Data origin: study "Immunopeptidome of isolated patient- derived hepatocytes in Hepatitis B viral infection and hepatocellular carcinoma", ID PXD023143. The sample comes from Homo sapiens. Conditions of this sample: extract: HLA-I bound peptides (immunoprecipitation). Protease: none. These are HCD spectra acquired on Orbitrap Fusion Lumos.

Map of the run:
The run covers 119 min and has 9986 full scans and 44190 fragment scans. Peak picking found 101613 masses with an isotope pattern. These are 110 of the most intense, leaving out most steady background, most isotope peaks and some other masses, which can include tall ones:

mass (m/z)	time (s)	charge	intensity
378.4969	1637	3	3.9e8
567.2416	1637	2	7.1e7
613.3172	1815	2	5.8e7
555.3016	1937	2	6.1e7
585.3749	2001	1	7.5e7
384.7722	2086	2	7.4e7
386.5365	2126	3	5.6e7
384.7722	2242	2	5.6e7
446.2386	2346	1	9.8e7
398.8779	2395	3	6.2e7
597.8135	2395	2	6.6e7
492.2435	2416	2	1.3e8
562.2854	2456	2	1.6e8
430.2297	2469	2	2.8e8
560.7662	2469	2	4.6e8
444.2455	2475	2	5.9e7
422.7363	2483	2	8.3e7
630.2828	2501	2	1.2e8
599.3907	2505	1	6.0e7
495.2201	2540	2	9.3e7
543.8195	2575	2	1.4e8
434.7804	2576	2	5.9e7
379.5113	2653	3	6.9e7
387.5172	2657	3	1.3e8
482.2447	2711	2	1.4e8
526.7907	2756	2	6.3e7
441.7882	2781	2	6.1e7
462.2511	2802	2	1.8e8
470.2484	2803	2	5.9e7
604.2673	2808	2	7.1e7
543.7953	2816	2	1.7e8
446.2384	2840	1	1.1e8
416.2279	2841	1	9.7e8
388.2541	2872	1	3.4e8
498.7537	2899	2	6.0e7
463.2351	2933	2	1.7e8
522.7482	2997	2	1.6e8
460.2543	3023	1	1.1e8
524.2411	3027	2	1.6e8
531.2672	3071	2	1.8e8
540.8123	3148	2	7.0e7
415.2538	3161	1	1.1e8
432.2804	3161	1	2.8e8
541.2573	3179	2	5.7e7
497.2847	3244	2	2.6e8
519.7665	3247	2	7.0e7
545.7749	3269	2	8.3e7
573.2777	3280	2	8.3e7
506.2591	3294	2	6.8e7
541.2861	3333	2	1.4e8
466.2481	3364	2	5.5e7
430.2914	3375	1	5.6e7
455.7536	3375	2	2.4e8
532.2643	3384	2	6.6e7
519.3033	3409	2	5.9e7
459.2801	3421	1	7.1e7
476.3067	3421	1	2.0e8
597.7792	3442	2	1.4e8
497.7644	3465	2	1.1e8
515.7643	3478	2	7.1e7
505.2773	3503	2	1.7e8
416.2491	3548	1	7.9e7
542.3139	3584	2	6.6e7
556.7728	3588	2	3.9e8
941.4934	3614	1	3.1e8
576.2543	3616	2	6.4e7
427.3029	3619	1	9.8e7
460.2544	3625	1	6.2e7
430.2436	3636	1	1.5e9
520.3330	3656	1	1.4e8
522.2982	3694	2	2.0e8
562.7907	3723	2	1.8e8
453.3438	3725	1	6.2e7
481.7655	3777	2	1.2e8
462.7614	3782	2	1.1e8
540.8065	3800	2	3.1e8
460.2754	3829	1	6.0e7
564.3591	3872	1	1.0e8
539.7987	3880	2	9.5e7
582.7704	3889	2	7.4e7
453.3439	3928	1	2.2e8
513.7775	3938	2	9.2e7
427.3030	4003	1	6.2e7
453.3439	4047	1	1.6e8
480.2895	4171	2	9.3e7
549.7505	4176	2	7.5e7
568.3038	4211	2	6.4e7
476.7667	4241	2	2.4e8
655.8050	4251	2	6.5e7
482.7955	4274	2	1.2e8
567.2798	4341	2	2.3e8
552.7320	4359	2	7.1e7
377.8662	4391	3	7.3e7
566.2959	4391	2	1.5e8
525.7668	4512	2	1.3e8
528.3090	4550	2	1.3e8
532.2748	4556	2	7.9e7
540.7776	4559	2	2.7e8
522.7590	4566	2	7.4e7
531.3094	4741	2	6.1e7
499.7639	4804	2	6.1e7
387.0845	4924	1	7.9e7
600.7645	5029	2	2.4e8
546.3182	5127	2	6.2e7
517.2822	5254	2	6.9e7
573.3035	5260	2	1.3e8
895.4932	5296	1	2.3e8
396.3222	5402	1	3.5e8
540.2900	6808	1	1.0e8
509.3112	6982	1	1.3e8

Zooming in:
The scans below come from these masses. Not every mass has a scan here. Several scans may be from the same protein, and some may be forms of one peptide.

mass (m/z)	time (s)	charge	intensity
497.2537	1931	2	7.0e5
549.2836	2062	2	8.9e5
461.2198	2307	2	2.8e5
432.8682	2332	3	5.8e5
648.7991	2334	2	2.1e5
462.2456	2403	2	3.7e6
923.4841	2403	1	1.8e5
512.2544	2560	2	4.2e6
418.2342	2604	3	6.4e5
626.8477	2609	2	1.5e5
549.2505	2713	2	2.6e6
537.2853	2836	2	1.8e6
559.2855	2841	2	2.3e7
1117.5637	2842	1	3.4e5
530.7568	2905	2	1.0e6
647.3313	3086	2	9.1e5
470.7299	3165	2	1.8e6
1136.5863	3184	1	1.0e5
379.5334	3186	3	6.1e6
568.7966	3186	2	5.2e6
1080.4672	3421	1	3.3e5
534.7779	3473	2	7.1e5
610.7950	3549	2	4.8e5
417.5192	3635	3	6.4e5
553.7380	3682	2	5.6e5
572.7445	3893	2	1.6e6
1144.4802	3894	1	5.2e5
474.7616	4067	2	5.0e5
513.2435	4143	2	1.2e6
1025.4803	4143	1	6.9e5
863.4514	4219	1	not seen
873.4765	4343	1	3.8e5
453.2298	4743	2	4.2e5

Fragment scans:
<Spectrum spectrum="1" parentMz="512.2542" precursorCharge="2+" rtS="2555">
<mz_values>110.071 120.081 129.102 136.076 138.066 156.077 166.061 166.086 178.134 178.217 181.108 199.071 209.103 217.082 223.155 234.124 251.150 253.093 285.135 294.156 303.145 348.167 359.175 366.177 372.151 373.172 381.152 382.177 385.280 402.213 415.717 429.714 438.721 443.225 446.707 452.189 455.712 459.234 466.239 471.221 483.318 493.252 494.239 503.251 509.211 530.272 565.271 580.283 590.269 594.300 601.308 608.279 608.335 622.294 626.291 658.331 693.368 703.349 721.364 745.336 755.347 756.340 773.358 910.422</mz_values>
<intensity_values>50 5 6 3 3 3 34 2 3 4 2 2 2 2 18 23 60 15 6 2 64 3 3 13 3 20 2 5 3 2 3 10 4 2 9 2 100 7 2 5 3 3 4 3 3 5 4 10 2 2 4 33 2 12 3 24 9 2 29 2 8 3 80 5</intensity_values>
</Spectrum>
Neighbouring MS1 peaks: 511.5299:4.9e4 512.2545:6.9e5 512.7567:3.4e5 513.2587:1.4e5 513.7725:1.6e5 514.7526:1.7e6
Sequence: IHDGAAGVHF (99%)
From: Heterogeneous nuclear ribonucleoprotein F (HNRNPF, P52597)
Fragment ions: 110.07 -> imm(H), 120.08 -> imm(F), 166.09 -> y1, 223.16 -> a2, 251.15 -> b2, 253.09 -> internal HD, 285.14 -> y2-H2O, 294.16 -> internal GVH, 303.15 -> y2, 348.17 -> b3-H2O, 366.18 -> b3, 381.15 -> internal HDGA, 402.21 -> y3, 429.71 -> b9²⁺, 446.71 -> y9-H2O²⁺, 455.71 -> y9²⁺, 459.23 -> y4, 466.24 -> a5, 494.24 -> b5, 503.25 -> parent-H2O²⁺, 530.27 -> y5, 565.27 -> b6, 594.30 -> a7, 601.31 -> y6, 622.29 -> b7, 658.33 -> y7, 693.37 -> a8, 703.35 -> b8-H2O, 721.36 -> b8, 755.35 -> y8-H2O, 773.36 -> y8, 910.42 -> y9

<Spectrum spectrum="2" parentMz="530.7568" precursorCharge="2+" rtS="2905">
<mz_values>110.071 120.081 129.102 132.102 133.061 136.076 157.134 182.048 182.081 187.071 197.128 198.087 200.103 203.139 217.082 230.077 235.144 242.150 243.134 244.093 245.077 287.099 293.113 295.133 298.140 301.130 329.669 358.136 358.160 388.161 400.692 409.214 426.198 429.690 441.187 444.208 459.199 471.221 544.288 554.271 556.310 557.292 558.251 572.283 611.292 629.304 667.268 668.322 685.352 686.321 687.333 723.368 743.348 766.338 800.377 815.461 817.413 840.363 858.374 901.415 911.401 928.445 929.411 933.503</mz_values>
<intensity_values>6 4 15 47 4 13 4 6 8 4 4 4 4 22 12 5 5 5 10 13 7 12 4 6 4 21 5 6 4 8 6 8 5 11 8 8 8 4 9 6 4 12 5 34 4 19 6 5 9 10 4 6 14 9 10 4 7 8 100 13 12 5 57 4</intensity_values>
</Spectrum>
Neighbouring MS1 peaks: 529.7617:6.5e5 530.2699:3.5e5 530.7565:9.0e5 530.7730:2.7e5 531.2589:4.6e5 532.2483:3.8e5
Sequence: YHSALGGGDAL (99%)
From: SH3 and multiple ankyrin repeat domains protein 3 (SHANK3, Q9BYB0)
Fragment ions: 110.07 -> imm(H), 132.10 -> y1, 136.08 -> imm(Y), 187.07 -> internal DA, 203.14 -> y2, 230.08 -> internal GGD, 242.15 -> internal ALG, 244.09 -> internal GDA, 287.10 -> internal GGGD, 301.13 -> b2, 388.16 -> b3, 429.69 -> b9²⁺, 441.19 -> b4-H2O, 459.20 -> b4, 471.22 -> y6-H2O, 544.29 -> a5, 554.27 -> b5-H2O, 572.28 -> b5, 611.29 -> b6-H2O, 629.30 -> b6, 668.32 -> b7-H2O, 686.32 -> b7, 743.35 -> b8, 840.36 -> b9-H2O, 858.37 -> b9, 901.42 -> a10, 911.40 -> b10-H2O, 929.41 -> b10
Likely co-fragmented peptide: DEKALQDQL (2+), giving 245.08 -> b2, 444.21 -> b4, 557.29 -> b5, 685.35 -> b6, 800.38 -> b7, 815.46 -> y7

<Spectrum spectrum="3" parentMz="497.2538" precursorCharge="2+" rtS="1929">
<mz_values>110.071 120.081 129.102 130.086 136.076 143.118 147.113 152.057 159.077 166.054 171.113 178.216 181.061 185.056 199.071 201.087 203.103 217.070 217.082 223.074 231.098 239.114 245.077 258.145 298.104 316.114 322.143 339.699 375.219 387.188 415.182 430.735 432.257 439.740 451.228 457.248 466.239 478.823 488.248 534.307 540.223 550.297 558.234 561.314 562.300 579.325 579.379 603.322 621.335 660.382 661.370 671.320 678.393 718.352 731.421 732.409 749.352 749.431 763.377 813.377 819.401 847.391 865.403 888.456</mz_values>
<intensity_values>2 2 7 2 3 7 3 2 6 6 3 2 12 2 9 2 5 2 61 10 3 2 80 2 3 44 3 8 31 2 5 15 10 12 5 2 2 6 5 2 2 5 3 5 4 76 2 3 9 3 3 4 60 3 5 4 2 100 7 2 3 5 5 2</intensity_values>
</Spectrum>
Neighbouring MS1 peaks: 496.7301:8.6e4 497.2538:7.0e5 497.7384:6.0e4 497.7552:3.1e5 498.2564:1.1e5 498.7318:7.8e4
Sequence: DEAVFREK (99%)
From: Antiviral innate immune response receptor RIG-I (RIGI, O95786)
Fragment ions: 120.08 -> imm(F), 129.10 -> y1-H2O, 130.09 -> y1-NH3, 143.12 -> internal AV-CO, 147.11 -> y1, 171.11 -> internal AV, 201.09 -> internal EA, 217.08 -> a2, 245.08 -> b2, 258.15 -> y2-H2O, 298.10 -> b3-H2O, 316.11 -> b3, 339.70 -> y5²⁺, 375.22 -> y6²⁺, 387.19 -> a4, 415.18 -> b4, 430.74 -> y7-H2O²⁺, 432.26 -> y3, 439.74 -> y7²⁺, 488.25 -> parent-H2O²⁺, 561.31 -> y4-H2O, 562.30 -> y4-NH3, 579.33 -> y4, 660.38 -> y5-H2O, 661.37 -> y5-NH3, 678.39 -> y5, 718.35 -> b6, 731.42 -> y6-H2O, 732.41 -> y6-NH3, 749.43 -> y6, 819.40 -> a7, 847.39 -> b7

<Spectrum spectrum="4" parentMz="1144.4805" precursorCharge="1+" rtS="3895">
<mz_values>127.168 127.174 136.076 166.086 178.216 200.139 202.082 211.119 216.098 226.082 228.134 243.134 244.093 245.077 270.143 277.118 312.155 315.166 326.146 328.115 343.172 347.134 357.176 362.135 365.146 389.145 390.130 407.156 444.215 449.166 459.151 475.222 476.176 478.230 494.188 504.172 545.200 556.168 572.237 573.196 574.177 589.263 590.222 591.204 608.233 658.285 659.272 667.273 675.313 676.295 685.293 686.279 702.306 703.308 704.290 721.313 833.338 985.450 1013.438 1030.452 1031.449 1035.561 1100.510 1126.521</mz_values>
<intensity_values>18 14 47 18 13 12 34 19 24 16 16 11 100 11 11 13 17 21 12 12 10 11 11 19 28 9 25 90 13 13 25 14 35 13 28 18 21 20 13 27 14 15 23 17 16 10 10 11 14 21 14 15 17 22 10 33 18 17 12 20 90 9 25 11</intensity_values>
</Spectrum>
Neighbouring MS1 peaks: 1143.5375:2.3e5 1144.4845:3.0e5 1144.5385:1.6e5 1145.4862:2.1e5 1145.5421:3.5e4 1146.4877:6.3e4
Sequence: NEYSNIEEF (99%)
From: Heterogeneous nuclear ribonucleoprotein D-like (HNRNPDL, O14979)
Fragment ions: 136.08 -> imm(Y), 166.09 -> y1, 216.10 -> a2, 244.09 -> b2, 277.12 -> y2-H2O, 315.17 -> internal SNI, 347.13 -> internal YSN-H2O, 357.18 -> internal NIE, 365.15 -> internal YSN, 407.16 -> b3, 476.18 -> b4-H2O, 478.23 -> internal YSNI, 494.19 -> b4, 590.22 -> b5-H2O, 591.20 -> b5-NH3, 608.23 -> b5, 703.31 -> b6-H2O, 704.29 -> b6-NH3, 721.31 -> b6, 833.34 -> b7-NH3

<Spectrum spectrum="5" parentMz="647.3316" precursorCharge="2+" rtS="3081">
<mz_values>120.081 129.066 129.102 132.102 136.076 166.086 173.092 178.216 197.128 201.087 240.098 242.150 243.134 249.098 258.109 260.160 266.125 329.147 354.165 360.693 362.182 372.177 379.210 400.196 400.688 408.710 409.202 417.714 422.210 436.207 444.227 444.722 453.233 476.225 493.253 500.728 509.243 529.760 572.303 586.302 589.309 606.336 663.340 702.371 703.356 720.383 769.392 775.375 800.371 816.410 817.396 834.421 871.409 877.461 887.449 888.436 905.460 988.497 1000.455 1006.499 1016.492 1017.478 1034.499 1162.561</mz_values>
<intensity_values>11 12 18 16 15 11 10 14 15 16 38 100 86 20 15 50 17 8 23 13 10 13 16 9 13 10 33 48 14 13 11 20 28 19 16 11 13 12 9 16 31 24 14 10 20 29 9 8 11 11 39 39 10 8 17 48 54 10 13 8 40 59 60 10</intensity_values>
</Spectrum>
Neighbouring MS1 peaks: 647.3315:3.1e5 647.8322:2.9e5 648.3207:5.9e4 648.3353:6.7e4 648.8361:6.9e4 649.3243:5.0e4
Sequence: QHLNLNNAEQL (99%)
From: Phosphatidylserine lipase ABHD16A (ABHD16A, O95870)
Fragment ions: 132.10 -> y1, 173.09 -> internal AE-CO, 201.09 -> internal AE, 240.10 -> internal EQ-H2O, 242.15 -> y2-H2O, 243.13 -> y2-NH3, 249.10 -> b2-NH3, 258.11 -> internal EQ, 260.16 -> y2, 266.13 -> b2, 329.15 -> internal AEQ, 360.69 -> b6²⁺, 362.18 -> b3-NH3, 372.18 -> y3-NH3, 379.21 -> b3, 408.71 -> b7-H2O²⁺, 409.20 -> b7-NH3²⁺, 417.71 -> b7²⁺, 444.23 -> b8-H2O²⁺, 444.72 -> b8-NH3²⁺, 453.23 -> b8²⁺, 476.23 -> b4-NH3, 493.25 -> b4, 509.24 -> b9-NH3²⁺, 589.31 -> b5-NH3, 606.34 -> b5, 702.37 -> b6-H2O, 703.36 -> b6-NH3, 720.38 -> b6, 816.41 -> b7-H2O, 817.40 -> b7-NH3, 834.42 -> b7, 877.46 -> a8, 887.45 -> b8-H2O, 888.44 -> b8-NH3, 905.46 -> b8, 1016.49 -> b9-H2O, 1017.48 -> b9-NH3, 1034.50 -> b9, 1162.56 -> b10

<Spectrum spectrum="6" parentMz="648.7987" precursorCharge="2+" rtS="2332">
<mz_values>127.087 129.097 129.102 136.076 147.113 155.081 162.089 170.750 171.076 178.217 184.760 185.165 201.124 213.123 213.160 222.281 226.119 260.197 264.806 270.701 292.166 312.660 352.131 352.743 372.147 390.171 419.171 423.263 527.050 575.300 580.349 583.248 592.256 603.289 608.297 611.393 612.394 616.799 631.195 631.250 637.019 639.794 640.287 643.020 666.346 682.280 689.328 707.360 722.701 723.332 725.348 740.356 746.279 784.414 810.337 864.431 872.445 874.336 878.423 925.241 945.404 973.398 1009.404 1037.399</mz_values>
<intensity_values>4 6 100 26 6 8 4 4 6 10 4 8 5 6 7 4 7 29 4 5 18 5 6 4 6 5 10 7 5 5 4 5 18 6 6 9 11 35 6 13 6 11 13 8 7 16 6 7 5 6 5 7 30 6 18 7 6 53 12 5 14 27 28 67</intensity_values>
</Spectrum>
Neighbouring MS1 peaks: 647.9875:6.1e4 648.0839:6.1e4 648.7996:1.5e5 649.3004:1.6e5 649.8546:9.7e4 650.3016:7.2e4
Sequence: M(+15.99)RDPDDQYKL (99%)
From: U6 snRNA-associated Sm-like protein LSm7 (LSM7, Q9UK45)
Fragment ions: 136.08 -> imm(Y), 260.20 -> y2, 419.17 -> b3, 423.26 -> y3, 583.25 -> b9²⁺, 616.80 -> parent-CH4SO²⁺, 631.25 -> b5, 639.79 -> parent-H2O²⁺, 640.29 -> parent-NH3²⁺, 666.35 -> y5, 682.28 -> b6-CH4SO, 746.28 -> b6, 810.34 -> b7-CH4SO, 874.34 -> b7, 878.42 -> y7, 973.40 -> b8-CH4SO, 1009.40 -> a8, 1037.40 -> b8

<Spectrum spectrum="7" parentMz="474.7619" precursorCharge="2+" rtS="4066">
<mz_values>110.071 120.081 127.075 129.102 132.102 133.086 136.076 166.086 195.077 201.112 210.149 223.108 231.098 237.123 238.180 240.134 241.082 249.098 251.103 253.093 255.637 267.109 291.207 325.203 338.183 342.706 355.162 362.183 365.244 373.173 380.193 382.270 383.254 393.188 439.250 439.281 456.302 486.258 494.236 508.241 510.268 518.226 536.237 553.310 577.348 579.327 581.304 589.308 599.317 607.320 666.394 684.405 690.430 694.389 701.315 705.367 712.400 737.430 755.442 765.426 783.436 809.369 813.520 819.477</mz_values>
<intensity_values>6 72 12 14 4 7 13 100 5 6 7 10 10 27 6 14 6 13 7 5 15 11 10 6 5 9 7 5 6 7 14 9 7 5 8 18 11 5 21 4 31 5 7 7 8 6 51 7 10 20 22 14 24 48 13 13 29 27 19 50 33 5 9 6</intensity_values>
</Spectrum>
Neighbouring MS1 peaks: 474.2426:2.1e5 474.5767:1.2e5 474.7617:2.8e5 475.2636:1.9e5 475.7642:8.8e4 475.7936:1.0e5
Sequence: EELRALAF (99%)
From: Protein furry homolog-like (FRYL, O94915)
Fragment ions: 120.08 -> imm(F), 166.09 -> y1, 231.10 -> a2, 237.12 -> y2, 241.08 -> b2-H2O, 255.64 -> b4-H2O²⁺, 510.27 -> b4-H2O, 577.35 -> y5, 581.30 -> b5-H2O, 599.32 -> b5, 684.41 -> a6, 690.43 -> y6, 694.39 -> b6-H2O, 712.40 -> b6, 755.44 -> a7, 765.43 -> b7-H2O, 783.44 -> b7, 819.48 -> y7

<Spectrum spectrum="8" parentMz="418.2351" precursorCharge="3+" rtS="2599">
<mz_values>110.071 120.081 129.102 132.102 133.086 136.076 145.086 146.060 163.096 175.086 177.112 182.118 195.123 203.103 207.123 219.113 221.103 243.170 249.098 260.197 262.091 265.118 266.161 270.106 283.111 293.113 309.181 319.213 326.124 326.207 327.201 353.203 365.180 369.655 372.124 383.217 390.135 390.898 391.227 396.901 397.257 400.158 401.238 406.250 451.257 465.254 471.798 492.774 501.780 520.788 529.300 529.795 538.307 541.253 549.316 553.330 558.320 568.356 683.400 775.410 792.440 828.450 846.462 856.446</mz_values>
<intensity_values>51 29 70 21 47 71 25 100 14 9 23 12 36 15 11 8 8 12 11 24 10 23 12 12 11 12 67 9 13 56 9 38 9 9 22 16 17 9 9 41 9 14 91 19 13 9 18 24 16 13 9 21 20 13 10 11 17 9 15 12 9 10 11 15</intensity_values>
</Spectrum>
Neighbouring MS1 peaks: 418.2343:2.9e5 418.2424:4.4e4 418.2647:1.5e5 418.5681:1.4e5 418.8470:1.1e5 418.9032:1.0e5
Sequence: M(+15.99)YIRYIHKL (99%)
From: Dedicator of cytokinesis protein 4 (DOCK4, Q8N1I0) (or a close relative)
Fragment ions: 110.07 -> imm(H), 132.10 -> y1, 136.08 -> imm(Y), 243.17 -> y2-NH3, 260.20 -> y2, 283.11 -> a2, 396.90 -> parent-CH4SO³⁺, 397.26 -> y3, 471.80 -> y7²⁺, 553.33 -> y8²⁺, 792.44 -> b6-CH4SO, 856.45 -> b6

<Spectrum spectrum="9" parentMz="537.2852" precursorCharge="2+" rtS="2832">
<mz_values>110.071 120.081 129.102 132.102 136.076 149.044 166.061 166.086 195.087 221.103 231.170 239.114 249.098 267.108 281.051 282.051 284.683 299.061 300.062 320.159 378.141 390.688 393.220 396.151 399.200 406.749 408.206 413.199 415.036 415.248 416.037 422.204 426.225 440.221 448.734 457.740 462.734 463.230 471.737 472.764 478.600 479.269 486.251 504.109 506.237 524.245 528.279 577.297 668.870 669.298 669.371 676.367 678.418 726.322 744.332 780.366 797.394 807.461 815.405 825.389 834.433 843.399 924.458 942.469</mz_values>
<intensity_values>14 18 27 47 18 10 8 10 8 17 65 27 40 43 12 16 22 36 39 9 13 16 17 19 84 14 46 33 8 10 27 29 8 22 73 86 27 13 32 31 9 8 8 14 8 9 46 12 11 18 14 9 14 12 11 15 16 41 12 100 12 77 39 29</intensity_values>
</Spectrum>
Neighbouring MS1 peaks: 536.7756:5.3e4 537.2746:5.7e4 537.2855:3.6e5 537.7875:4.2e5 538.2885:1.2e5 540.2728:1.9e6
Sequence: EHEKYGVVI (99%)
From: Dedicator of cytokinesis protein 4 (DOCK4, Q8N1I0)
Fragment ions: 110.07 -> imm(H), 132.10 -> y1, 136.08 -> imm(Y), 231.17 -> y2, 239.11 -> a2, 249.10 -> b2-H2O, 267.11 -> b2, 320.16 -> internal YGV, 378.14 -> b3-H2O, 396.15 -> b3, 413.20 -> b7-H2O²⁺, 422.20 -> b7²⁺, 462.73 -> b8-H2O²⁺, 471.74 -> b8²⁺, 472.76 -> y8²⁺, 506.24 -> b4-H2O, 524.25 -> b4, 528.28 -> parent-H2O²⁺, 669.30 -> b5-H2O, 678.42 -> y6, 726.32 -> b6-H2O, 744.33 -> b6, 807.46 -> y7, 815.41 -> a7, 825.39 -> b7-H2O, 843.40 -> b7, 924.46 -> b8-H2O, 942.47 -> b8

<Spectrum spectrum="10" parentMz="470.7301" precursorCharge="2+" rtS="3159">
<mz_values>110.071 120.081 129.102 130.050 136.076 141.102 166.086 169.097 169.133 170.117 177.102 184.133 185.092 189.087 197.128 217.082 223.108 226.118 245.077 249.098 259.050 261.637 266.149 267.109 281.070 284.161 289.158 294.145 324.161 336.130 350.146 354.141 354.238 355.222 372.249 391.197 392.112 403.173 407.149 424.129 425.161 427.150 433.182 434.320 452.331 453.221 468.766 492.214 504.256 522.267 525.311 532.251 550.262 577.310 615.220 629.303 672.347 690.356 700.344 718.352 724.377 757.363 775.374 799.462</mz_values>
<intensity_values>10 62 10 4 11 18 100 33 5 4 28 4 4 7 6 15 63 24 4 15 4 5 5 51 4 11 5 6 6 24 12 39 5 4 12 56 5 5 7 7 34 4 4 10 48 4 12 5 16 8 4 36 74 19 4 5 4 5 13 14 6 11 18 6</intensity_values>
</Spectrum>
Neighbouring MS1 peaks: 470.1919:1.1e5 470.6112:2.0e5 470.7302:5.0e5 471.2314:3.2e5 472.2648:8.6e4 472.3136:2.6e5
Sequence: EHSPVPAGF (99%)
From: BRCA1-associated protein (BRAP, Q7Z569)
Fragment ions: 110.07 -> imm(H), 120.08 -> imm(F), 141.10 -> internal PA-CO, 166.09 -> y1, 169.10 -> internal PA, 169.13 -> internal PV-CO, 185.09 -> internal SP, 197.13 -> internal PV, 223.11 -> y2, 226.12 -> internal PAG, 249.10 -> b2-H2O, 266.15 -> internal SPV-H2O, 267.11 -> b2, 284.16 -> internal SPV, 294.15 -> y3, 324.16 -> b6²⁺, 336.13 -> b3-H2O, 354.14 -> b3, 391.20 -> y4, 433.18 -> b4-H2O, 522.27 -> a5, 532.25 -> b5-H2O, 550.26 -> b5, 629.30 -> b6-H2O, 690.36 -> a7, 700.34 -> b7-H2O, 718.35 -> b7, 757.36 -> b8-H2O, 775.37 -> b8

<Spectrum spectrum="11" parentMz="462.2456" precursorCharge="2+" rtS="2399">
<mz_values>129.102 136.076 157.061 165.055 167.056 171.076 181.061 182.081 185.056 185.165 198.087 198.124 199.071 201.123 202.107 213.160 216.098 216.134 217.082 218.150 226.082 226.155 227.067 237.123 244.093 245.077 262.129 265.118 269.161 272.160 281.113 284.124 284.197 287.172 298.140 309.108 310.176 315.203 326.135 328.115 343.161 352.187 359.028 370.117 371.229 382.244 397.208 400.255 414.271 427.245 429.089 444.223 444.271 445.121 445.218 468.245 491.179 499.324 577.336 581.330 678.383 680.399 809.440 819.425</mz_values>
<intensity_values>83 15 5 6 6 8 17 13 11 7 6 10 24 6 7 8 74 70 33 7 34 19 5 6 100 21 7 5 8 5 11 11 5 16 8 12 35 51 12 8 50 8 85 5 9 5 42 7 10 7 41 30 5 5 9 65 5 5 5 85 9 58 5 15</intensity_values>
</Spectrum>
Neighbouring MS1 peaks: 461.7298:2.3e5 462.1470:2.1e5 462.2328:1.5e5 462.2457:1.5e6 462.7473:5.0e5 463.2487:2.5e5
Sequence: NEVLASKY (99%)
From: Inactive phospholipase C-like protein 2 (PLCL2, Q9UPR0)
Fragment ions: 136.08 -> imm(Y), 182.08 -> y1, 185.17 -> internal VL-CO, 198.12 -> internal SK-H2O, 213.16 -> internal VL, 216.10 -> a2, 216.13 -> internal SK, 226.08 -> b2-H2O, 227.07 -> b2-NH3, 244.09 -> b2, 269.16 -> internal ASK-H2O, 272.16 -> internal LAS, 284.20 -> internal VLA, 287.17 -> internal ASK, 310.18 -> y2, 326.14 -> b3-NH3, 343.16 -> b3, 371.23 -> internal VLAS, 397.21 -> y3, 400.26 -> internal LASK, 468.25 -> y4, 581.33 -> y5, 680.40 -> y6, 809.44 -> y7

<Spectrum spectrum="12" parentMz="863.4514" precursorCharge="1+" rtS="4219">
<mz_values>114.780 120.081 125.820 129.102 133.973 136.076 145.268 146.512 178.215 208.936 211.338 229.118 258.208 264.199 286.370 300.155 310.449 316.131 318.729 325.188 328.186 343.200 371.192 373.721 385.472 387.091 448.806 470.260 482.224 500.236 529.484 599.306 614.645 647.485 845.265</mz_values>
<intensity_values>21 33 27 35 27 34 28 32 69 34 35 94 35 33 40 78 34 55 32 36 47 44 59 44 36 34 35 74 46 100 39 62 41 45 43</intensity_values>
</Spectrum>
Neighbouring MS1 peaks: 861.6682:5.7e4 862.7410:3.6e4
Sequence: VEAAEVVF (99%)
From: Phenylalanine--tRNA ligase beta subunit (FARSB, Q9NSD9)
Fragment ions: 120.08 -> imm(F), 229.12 -> b2, 300.16 -> b3, 328.19 -> internal EVV, 343.20 -> a4, 371.19 -> b4, 482.22 -> b5-H2O, 500.24 -> b5, 599.31 -> b6

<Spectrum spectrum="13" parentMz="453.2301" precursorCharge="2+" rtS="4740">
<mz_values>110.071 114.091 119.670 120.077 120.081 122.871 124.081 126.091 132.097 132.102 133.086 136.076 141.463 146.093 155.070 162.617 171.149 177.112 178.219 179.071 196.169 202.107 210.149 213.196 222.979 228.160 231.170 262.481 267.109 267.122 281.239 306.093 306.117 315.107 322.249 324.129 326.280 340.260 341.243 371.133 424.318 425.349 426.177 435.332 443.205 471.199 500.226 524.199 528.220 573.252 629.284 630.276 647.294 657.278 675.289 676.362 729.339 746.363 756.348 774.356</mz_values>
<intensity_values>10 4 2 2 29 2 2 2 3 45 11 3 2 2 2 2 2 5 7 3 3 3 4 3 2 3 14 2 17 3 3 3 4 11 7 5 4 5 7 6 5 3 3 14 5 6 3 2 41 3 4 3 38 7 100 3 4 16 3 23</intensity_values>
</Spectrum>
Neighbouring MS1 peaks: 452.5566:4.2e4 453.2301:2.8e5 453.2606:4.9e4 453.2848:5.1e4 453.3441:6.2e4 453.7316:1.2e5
Sequence: HEGFGFVL (99%)
From: SH3 and multiple ankyrin repeat domains protein 3 (SHANK3, Q9BYB0)
Fragment ions: 110.07 -> imm(H), 114.09 -> y1-H2O, 120.08 -> imm(F), 132.10 -> y1, 231.17 -> y2, 267.11 -> b2, 306.12 -> b3-H2O, 324.13 -> b3, 443.21 -> a4, 471.20 -> b4, 500.23 -> a5, 528.22 -> b5, 647.29 -> a6, 657.28 -> b6-H2O, 675.29 -> b6, 746.36 -> a7, 756.35 -> b7-H2O, 774.36 -> b7

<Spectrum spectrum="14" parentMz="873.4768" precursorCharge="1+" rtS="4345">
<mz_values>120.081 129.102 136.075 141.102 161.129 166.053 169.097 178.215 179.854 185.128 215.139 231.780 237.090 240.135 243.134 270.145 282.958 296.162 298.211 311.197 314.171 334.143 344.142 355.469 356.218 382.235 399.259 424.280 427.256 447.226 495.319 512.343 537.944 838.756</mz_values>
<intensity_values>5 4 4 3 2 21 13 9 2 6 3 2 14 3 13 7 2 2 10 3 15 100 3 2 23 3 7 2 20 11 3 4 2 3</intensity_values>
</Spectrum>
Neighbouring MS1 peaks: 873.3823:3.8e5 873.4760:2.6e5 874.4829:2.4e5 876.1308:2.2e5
Sequence: LELALPAM(+15.99) (99%)
From: Antiviral innate immune response receptor RIG-I (RIGI, O95786)
Fragment ions: 141.10 -> internal PA-CO, 166.05 -> y1, 169.10 -> internal PA, 185.13 -> internal LA, 215.14 -> a2, 237.09 -> y2, 243.13 -> b2, 270.15 -> y3-CH4SO, 296.16 -> internal ELA-H2O, 298.21 -> internal LAL, 314.17 -> internal ELA, 334.14 -> y3, 356.22 -> b3, 399.26 -> a4, 427.26 -> b4, 447.23 -> y4

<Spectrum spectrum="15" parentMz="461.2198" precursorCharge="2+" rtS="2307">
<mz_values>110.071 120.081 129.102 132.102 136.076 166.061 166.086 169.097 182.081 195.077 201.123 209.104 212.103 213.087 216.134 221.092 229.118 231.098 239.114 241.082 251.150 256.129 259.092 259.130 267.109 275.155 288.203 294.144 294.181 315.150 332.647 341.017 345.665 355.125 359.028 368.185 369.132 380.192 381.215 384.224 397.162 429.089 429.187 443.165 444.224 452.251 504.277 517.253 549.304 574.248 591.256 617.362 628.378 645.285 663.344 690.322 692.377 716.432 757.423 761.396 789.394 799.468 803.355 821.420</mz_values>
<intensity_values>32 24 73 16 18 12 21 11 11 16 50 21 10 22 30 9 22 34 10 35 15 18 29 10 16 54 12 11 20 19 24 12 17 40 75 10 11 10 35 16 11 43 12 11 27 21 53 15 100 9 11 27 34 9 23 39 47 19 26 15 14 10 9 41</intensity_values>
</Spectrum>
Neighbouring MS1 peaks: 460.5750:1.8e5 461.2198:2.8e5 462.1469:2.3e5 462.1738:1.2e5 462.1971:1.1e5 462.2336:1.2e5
Sequence: EENPASKF (99%)
From: Eukaryotic translation initiation factor 4B (EIF4B, P23588)
Fragment ions: 120.08 -> imm(F), 166.09 -> y1, 231.10 -> a2, 241.08 -> b2-H2O, 256.13 -> internal PAS, 259.09 -> b2, 275.16 -> y5²⁺, 294.18 -> y2, 355.13 -> b3-H2O, 381.22 -> y3, 384.22 -> internal PASK, 452.25 -> y4, 549.30 -> y5, 663.34 -> y6

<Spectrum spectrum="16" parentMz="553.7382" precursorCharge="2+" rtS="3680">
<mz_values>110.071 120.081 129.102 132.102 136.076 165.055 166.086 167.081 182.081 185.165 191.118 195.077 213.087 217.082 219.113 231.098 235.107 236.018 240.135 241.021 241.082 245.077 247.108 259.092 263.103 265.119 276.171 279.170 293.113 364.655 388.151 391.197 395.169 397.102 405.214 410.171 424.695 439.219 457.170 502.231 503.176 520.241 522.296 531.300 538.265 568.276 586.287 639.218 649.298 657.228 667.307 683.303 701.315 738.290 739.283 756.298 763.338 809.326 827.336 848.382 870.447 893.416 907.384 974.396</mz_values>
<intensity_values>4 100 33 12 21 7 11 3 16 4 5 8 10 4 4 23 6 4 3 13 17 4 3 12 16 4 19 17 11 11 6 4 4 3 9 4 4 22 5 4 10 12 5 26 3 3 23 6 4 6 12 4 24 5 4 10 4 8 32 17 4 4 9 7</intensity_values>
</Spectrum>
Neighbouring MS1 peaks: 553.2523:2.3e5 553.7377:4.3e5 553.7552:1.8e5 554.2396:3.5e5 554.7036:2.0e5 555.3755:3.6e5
Sequence: EEFDFKEY (99%)
From: Terminal uridylyltransferase 4 (TUT4, Q5TAX3)
Fragment ions: 120.08 -> imm(F), 136.08 -> imm(Y), 182.08 -> y1, 231.10 -> a2, 235.11 -> internal FD-CO, 241.08 -> b2-H2O, 259.09 -> b2, 263.10 -> internal FD, 276.17 -> internal FK, 293.11 -> y2-H2O, 388.15 -> b3-H2O, 391.20 -> internal DFK, 405.21 -> internal FKE, 410.17 -> internal FDF, 424.70 -> y6²⁺, 439.22 -> y3, 503.18 -> b4-H2O, 520.24 -> internal DFKE, 538.27 -> internal FDFK, 568.28 -> y4-H2O, 586.29 -> y4, 683.30 -> y5-H2O, 701.32 -> y5, 848.38 -> y6, 907.38 -> b7-H2O

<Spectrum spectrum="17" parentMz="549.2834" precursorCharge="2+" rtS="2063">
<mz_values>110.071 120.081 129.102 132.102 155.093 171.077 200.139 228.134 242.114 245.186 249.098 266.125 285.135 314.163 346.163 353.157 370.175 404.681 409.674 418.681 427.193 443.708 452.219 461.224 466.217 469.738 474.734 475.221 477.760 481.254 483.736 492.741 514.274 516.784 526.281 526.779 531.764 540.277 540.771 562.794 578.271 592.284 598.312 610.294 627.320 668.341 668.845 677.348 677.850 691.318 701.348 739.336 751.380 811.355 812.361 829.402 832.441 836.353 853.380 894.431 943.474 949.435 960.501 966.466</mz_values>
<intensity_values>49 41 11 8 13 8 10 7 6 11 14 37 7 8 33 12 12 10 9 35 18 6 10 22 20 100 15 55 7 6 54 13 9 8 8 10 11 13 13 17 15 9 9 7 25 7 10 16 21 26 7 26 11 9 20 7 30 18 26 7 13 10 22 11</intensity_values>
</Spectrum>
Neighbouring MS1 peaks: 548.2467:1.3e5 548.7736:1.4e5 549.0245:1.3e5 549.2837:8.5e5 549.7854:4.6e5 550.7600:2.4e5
Sequence: HQSKEENLI (99%)
From: Cytosolic Fe-S cluster assembly factor NUBP1 (NUBP1, P53384)
Fragment ions: 110.07 -> imm(H), 132.10 -> y1, 200.14 -> internal NL-CO, 228.13 -> internal NL, 245.19 -> y2, 249.10 -> b2-NH3, 266.13 -> b2, 353.16 -> b3, 370.18 -> b6²⁺, 418.68 -> b7-NH3²⁺, 427.19 -> b7²⁺, 474.73 -> b8-H2O²⁺, 475.22 -> b8-NH3²⁺, 481.25 -> b4, 483.74 -> b8²⁺, 540.28 -> parent-H2O²⁺, 540.77 -> parent-NH3²⁺, 592.28 -> b5-H2O, 610.29 -> b5, 739.34 -> b6, 832.44 -> y7, 836.35 -> b7-NH3, 853.38 -> b7, 943.47 -> y8-NH3, 949.44 -> b8-NH3, 960.50 -> y8, 966.47 -> b8

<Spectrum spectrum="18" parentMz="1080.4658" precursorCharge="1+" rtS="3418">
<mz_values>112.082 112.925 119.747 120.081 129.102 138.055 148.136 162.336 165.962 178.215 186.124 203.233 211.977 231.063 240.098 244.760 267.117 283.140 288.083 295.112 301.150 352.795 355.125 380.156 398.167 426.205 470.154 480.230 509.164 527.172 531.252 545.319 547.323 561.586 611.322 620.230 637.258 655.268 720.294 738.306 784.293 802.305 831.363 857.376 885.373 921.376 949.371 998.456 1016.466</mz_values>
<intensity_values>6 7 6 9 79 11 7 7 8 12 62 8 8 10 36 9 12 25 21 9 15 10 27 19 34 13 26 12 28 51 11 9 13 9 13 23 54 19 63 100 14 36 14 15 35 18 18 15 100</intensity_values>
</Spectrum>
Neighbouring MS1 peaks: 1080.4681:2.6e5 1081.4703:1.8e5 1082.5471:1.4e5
Sequence: (-17.03)-QQDDGKM(+15.99)FI (99%)
From: Heterogeneous nuclear ribonucleoprotein D-like (HNRNPDL, O14979)
Fragment ions: 120.08 -> imm(F), 240.10 -> b2, 288.08 -> internal DDG, 301.15 -> internal DGK, 355.13 -> b3, 426.21 -> y3, 470.15 -> b4, 480.23 -> internal GKM(+15.99)F, 509.16 -> b5-H2O, 527.17 -> b5, 547.32 -> y5-CH4SO, 611.32 -> y5, 637.26 -> b6-H2O, 655.27 -> b6, 738.31 -> b7-CH4SO, 784.29 -> b7-H2O, 802.31 -> b7, 885.37 -> b8-CH4SO, 921.38 -> a8, 949.37 -> b8, 1016.47 -> parent-CH4SO

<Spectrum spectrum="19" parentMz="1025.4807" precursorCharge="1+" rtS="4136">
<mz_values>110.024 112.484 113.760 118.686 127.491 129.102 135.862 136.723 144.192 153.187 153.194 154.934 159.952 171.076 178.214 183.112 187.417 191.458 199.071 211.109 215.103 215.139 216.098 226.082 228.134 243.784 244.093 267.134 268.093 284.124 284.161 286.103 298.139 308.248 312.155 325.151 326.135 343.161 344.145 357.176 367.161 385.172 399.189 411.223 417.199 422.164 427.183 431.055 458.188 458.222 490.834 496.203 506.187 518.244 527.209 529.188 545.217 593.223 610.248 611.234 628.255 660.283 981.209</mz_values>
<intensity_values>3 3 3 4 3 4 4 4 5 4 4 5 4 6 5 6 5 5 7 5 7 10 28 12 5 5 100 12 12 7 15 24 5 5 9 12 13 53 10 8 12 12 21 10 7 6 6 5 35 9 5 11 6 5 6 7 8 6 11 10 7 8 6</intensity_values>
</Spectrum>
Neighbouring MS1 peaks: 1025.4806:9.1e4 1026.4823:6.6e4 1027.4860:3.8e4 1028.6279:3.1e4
Sequence: NEVDSTLTF (99%)
From: Succinate dehydrogenase [ubiquinone] iron-sulfur subunit, mitochondrial (SDHB, P21912)
Fragment ions: 216.10 -> a2, 244.09 -> b2, 267.13 -> y2, 326.14 -> internal EVD-H2O, 343.16 -> b3, 344.15 -> internal EVD, 417.20 -> internal DSTL, 458.19 -> b4, 527.21 -> b5-H2O, 545.22 -> b5, 628.26 -> b6-H2O

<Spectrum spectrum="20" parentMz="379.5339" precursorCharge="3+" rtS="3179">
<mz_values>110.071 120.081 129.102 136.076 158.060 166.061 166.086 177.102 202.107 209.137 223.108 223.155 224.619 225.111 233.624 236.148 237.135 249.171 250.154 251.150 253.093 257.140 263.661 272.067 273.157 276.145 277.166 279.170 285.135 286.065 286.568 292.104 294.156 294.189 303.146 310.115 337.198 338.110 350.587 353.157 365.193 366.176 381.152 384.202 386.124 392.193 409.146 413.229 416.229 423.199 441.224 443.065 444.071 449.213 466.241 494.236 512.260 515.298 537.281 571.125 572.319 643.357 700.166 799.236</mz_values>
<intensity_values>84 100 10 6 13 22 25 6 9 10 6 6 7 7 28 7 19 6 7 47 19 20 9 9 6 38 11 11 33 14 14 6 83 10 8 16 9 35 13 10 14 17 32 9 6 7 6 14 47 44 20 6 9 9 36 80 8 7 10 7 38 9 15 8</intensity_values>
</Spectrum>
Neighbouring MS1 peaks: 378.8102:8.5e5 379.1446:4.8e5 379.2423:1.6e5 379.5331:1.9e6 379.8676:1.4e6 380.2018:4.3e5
Against scan 1, the neutral mass is about 113.09 Da heavier. Recurring here: scan 1's b2, b3 and b5. Shifted by that mass: that scan's y1 to 279.17 (y2 here), y2 to 416.23 (y3 here), y3 to 515.30 (y4 here), y4 to 572.32 (y5 here), y5 to 643.36 (y6 here).
Sequence: IHDGAAGVHFI (99%)
From: Heterogeneous nuclear ribonucleoprotein F (HNRNPF, P52597)
Fragment ions: 110.07 -> imm(H), 120.08 -> imm(F), 223.16 -> a2, 251.15 -> b2, 279.17 -> y2, 294.16 -> internal GVH, 310.12 -> internal HDG, 365.19 -> internal AGVH, 366.18 -> b3, 381.15 -> internal HDGA, 384.20 -> internal VHF, 416.23 -> y3, 423.20 -> b4, 441.22 -> internal GVHF, 466.24 -> a5, 494.24 -> b5, 515.30 -> y4, 572.32 -> y5, 643.36 -> y6

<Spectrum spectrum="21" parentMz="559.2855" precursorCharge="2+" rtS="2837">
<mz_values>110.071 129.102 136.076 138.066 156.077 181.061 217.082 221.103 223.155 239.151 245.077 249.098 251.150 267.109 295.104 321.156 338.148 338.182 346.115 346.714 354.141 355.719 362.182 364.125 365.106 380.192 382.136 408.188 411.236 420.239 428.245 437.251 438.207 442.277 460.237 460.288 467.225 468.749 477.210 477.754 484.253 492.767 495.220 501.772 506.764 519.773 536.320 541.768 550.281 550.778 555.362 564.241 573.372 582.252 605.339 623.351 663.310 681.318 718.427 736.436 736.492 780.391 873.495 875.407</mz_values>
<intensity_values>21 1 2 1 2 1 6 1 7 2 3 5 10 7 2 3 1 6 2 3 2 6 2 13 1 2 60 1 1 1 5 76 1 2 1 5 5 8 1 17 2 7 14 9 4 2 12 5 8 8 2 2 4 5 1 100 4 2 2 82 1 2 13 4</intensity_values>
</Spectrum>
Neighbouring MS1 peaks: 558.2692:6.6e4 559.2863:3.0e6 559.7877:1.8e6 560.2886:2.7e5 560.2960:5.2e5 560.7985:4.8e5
Sequence: DEHLSVVRY (99%)
From: Cytosolic Fe-S cluster assembly factor NUBP1 (NUBP1, P53384)
Fragment ions: 110.07 -> imm(H), 136.08 -> imm(Y), 217.08 -> a2, 223.16 -> internal HL-CO, 245.08 -> b2, 249.10 -> internal EH-H2O, 251.15 -> internal HL, 267.11 -> internal EH, 321.16 -> y2-NH3, 338.18 -> y2, 354.14 -> a3, 362.18 -> internal EHL-H2O, 364.13 -> b3-H2O, 380.19 -> internal EHL, 382.14 -> b3, 428.25 -> y7-H2O²⁺, 437.25 -> y3, 442.28 -> internal SVVR, 460.24 -> b8-NH3²⁺, 467.23 -> a4, 468.75 -> b8²⁺, 477.21 -> b4-H2O, 492.77 -> y8-H2O²⁺, 495.22 -> b4, 501.77 -> y8²⁺, 536.32 -> y4, 550.28 -> parent-H2O²⁺, 550.78 -> parent-NH3²⁺, 564.24 -> b5-H2O, 582.25 -> b5, 605.34 -> y5-H2O, 623.35 -> y5, 663.31 -> b6-H2O, 681.32 -> b6, 718.43 -> y6-H2O, 736.44 -> y6, 780.39 -> b7, 873.50 -> y7

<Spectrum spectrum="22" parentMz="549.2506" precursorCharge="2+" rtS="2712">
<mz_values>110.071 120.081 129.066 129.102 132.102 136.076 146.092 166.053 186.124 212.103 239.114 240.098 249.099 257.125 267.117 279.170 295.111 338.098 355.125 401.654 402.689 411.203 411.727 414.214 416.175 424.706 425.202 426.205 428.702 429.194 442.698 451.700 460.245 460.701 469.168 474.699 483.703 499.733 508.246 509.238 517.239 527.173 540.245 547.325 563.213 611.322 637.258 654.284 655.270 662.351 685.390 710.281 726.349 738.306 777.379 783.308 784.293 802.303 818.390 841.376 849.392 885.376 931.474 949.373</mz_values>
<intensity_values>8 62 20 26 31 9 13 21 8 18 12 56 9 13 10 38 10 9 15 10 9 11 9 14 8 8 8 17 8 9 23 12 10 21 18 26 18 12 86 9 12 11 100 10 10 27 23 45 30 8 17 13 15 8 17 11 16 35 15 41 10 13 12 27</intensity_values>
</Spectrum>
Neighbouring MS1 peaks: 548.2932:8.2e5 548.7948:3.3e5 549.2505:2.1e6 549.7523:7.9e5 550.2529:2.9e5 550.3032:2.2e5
Relative to scan 18, this peptide measures about 17.03 Da heavier. The peaks in common include that scan's y3 and y5. Shifted by that mass: that scan's b2 to 257.13.
Sequence: QQDDGKM(+15.99)FI (99%)
From: Heterogeneous nuclear ribonucleoprotein D-like (HNRNPDL, O14979)
Fragment ions: 120.08 -> imm(F), 132.10 -> y1, 186.12 -> internal GK, 239.11 -> b2-H2O, 240.10 -> b2-NH3, 257.13 -> b2, 267.12 -> internal M(+15.99)F-CO, 279.17 -> y2, 295.11 -> internal M(+15.99)F, 355.13 -> b3-NH3, 401.65 -> b7-NH3²⁺, 416.18 -> internal DDGK, 426.21 -> y3, 469.17 -> b4-H2O, 474.70 -> b8-H2O²⁺, 483.70 -> b8²⁺, 527.17 -> b5-NH3, 540.25 -> parent-H2O²⁺, 547.33 -> y5-CH4SO, 611.32 -> y5, 654.28 -> b6-H2O, 655.27 -> b6-NH3, 662.35 -> y6-CH4SO, 726.35 -> y6, 777.38 -> y7-CH4SO, 802.30 -> b7-NH3, 841.38 -> y7, 949.37 -> b8-NH3

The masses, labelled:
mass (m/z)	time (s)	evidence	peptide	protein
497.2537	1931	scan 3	DEAVFREK	RIGI
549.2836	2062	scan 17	HQSKEENLI	NUBP1
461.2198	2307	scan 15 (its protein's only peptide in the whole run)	EENPASKF	EIF4B (rests on one peptide)
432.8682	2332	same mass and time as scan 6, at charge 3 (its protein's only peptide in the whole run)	M(+15.99)RDPDDQYKL	LSM7 (rests on one peptide)
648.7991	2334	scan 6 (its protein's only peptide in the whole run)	M(+15.99)RDPDDQYKL	LSM7 (rests on one peptide)
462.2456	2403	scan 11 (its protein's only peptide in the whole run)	NEVLASKY	PLCL2 (rests on one peptide)
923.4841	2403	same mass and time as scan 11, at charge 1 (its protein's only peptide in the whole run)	NEVLASKY	PLCL2 (rests on one peptide)
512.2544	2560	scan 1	IHDGAAGVHF	HNRNPF
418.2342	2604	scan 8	M(+15.99)YIRYIHKL	DOCK4 (or a close relative)
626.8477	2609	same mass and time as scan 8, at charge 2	M(+15.99)YIRYIHKL	DOCK4 (or a close relative)
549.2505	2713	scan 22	QQDDGKM(+15.99)FI	HNRNPDL
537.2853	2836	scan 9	EHEKYGVVI	DOCK4
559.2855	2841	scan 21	DEHLSVVRY	NUBP1
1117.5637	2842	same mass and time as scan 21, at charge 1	DEHLSVVRY	NUBP1
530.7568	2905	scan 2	YHSALGGGDAL	SHANK3
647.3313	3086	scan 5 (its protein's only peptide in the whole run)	QHLNLNNAEQL	ABHD16A (rests on one peptide)
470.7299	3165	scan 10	EHSPVPAGF	BRAP
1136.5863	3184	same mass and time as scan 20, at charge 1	IHDGAAGVHFI	HNRNPF
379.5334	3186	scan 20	IHDGAAGVHFI	HNRNPF
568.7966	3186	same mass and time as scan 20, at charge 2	IHDGAAGVHFI	HNRNPF
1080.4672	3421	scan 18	(-17.03)-QQDDGKM(+15.99)FI	HNRNPDL
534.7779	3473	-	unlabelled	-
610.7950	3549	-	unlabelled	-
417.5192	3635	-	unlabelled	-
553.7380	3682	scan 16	EEFDFKEY	TUT4
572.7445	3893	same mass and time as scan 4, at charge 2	NEYSNIEEF	HNRNPDL
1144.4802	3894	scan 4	NEYSNIEEF	HNRNPDL
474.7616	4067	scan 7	EELRALAF	FRYL
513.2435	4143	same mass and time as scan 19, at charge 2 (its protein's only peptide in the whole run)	NEVDSTLTF	SDHB (rests on one peptide)
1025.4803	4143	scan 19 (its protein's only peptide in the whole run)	NEVDSTLTF	SDHB (rests on one peptide)
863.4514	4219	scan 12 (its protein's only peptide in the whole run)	VEAAEVVF	FARSB (rests on one peptide)
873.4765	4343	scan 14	LELALPAM(+15.99)	RIGI
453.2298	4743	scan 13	HEGFGFVL	SHANK3

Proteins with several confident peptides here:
- Scans 1 and 20: 2 peptides of Heterogeneous nuclear ribonucleoprotein F (HNRNPF, P52597). These scans cover residues 36-46 of its 415 residues.
- Scans 2 and 13: 2 peptides of SH3 and multiple ankyrin repeat domains protein 3 (SHANK3, Q9BYB0). These scans cover residues 296-306 and 654-661 of its 1806 residues.
- Scans 3 and 14: 2 peptides of Antiviral innate immune response receptor RIG-I (RIGI, O95786). These scans cover residues 248-255 and 772-779 of its 925 residues.
- Scans 4, 18 and 22: 2 peptides of Heterogeneous nuclear ribonucleoprotein D-like (HNRNPDL, O14979). These scans cover residues 124-132 and 144-152 of its 420 residues.
- Scans 8 and 9: 2 peptides of Dedicator of cytokinesis protein 4 (DOCK4, Q8N1I0). These scans cover residues 6-14 and 1198-1206 of its 1966 residues. 1 of the peptides could also come from a close relative.
- Scans 17 and 21: 2 peptides of Cytosolic Fe-S cluster assembly factor NUBP1 (NUBP1, P53384). These scans cover residues 178-186 and 310-318 of its 320 residues.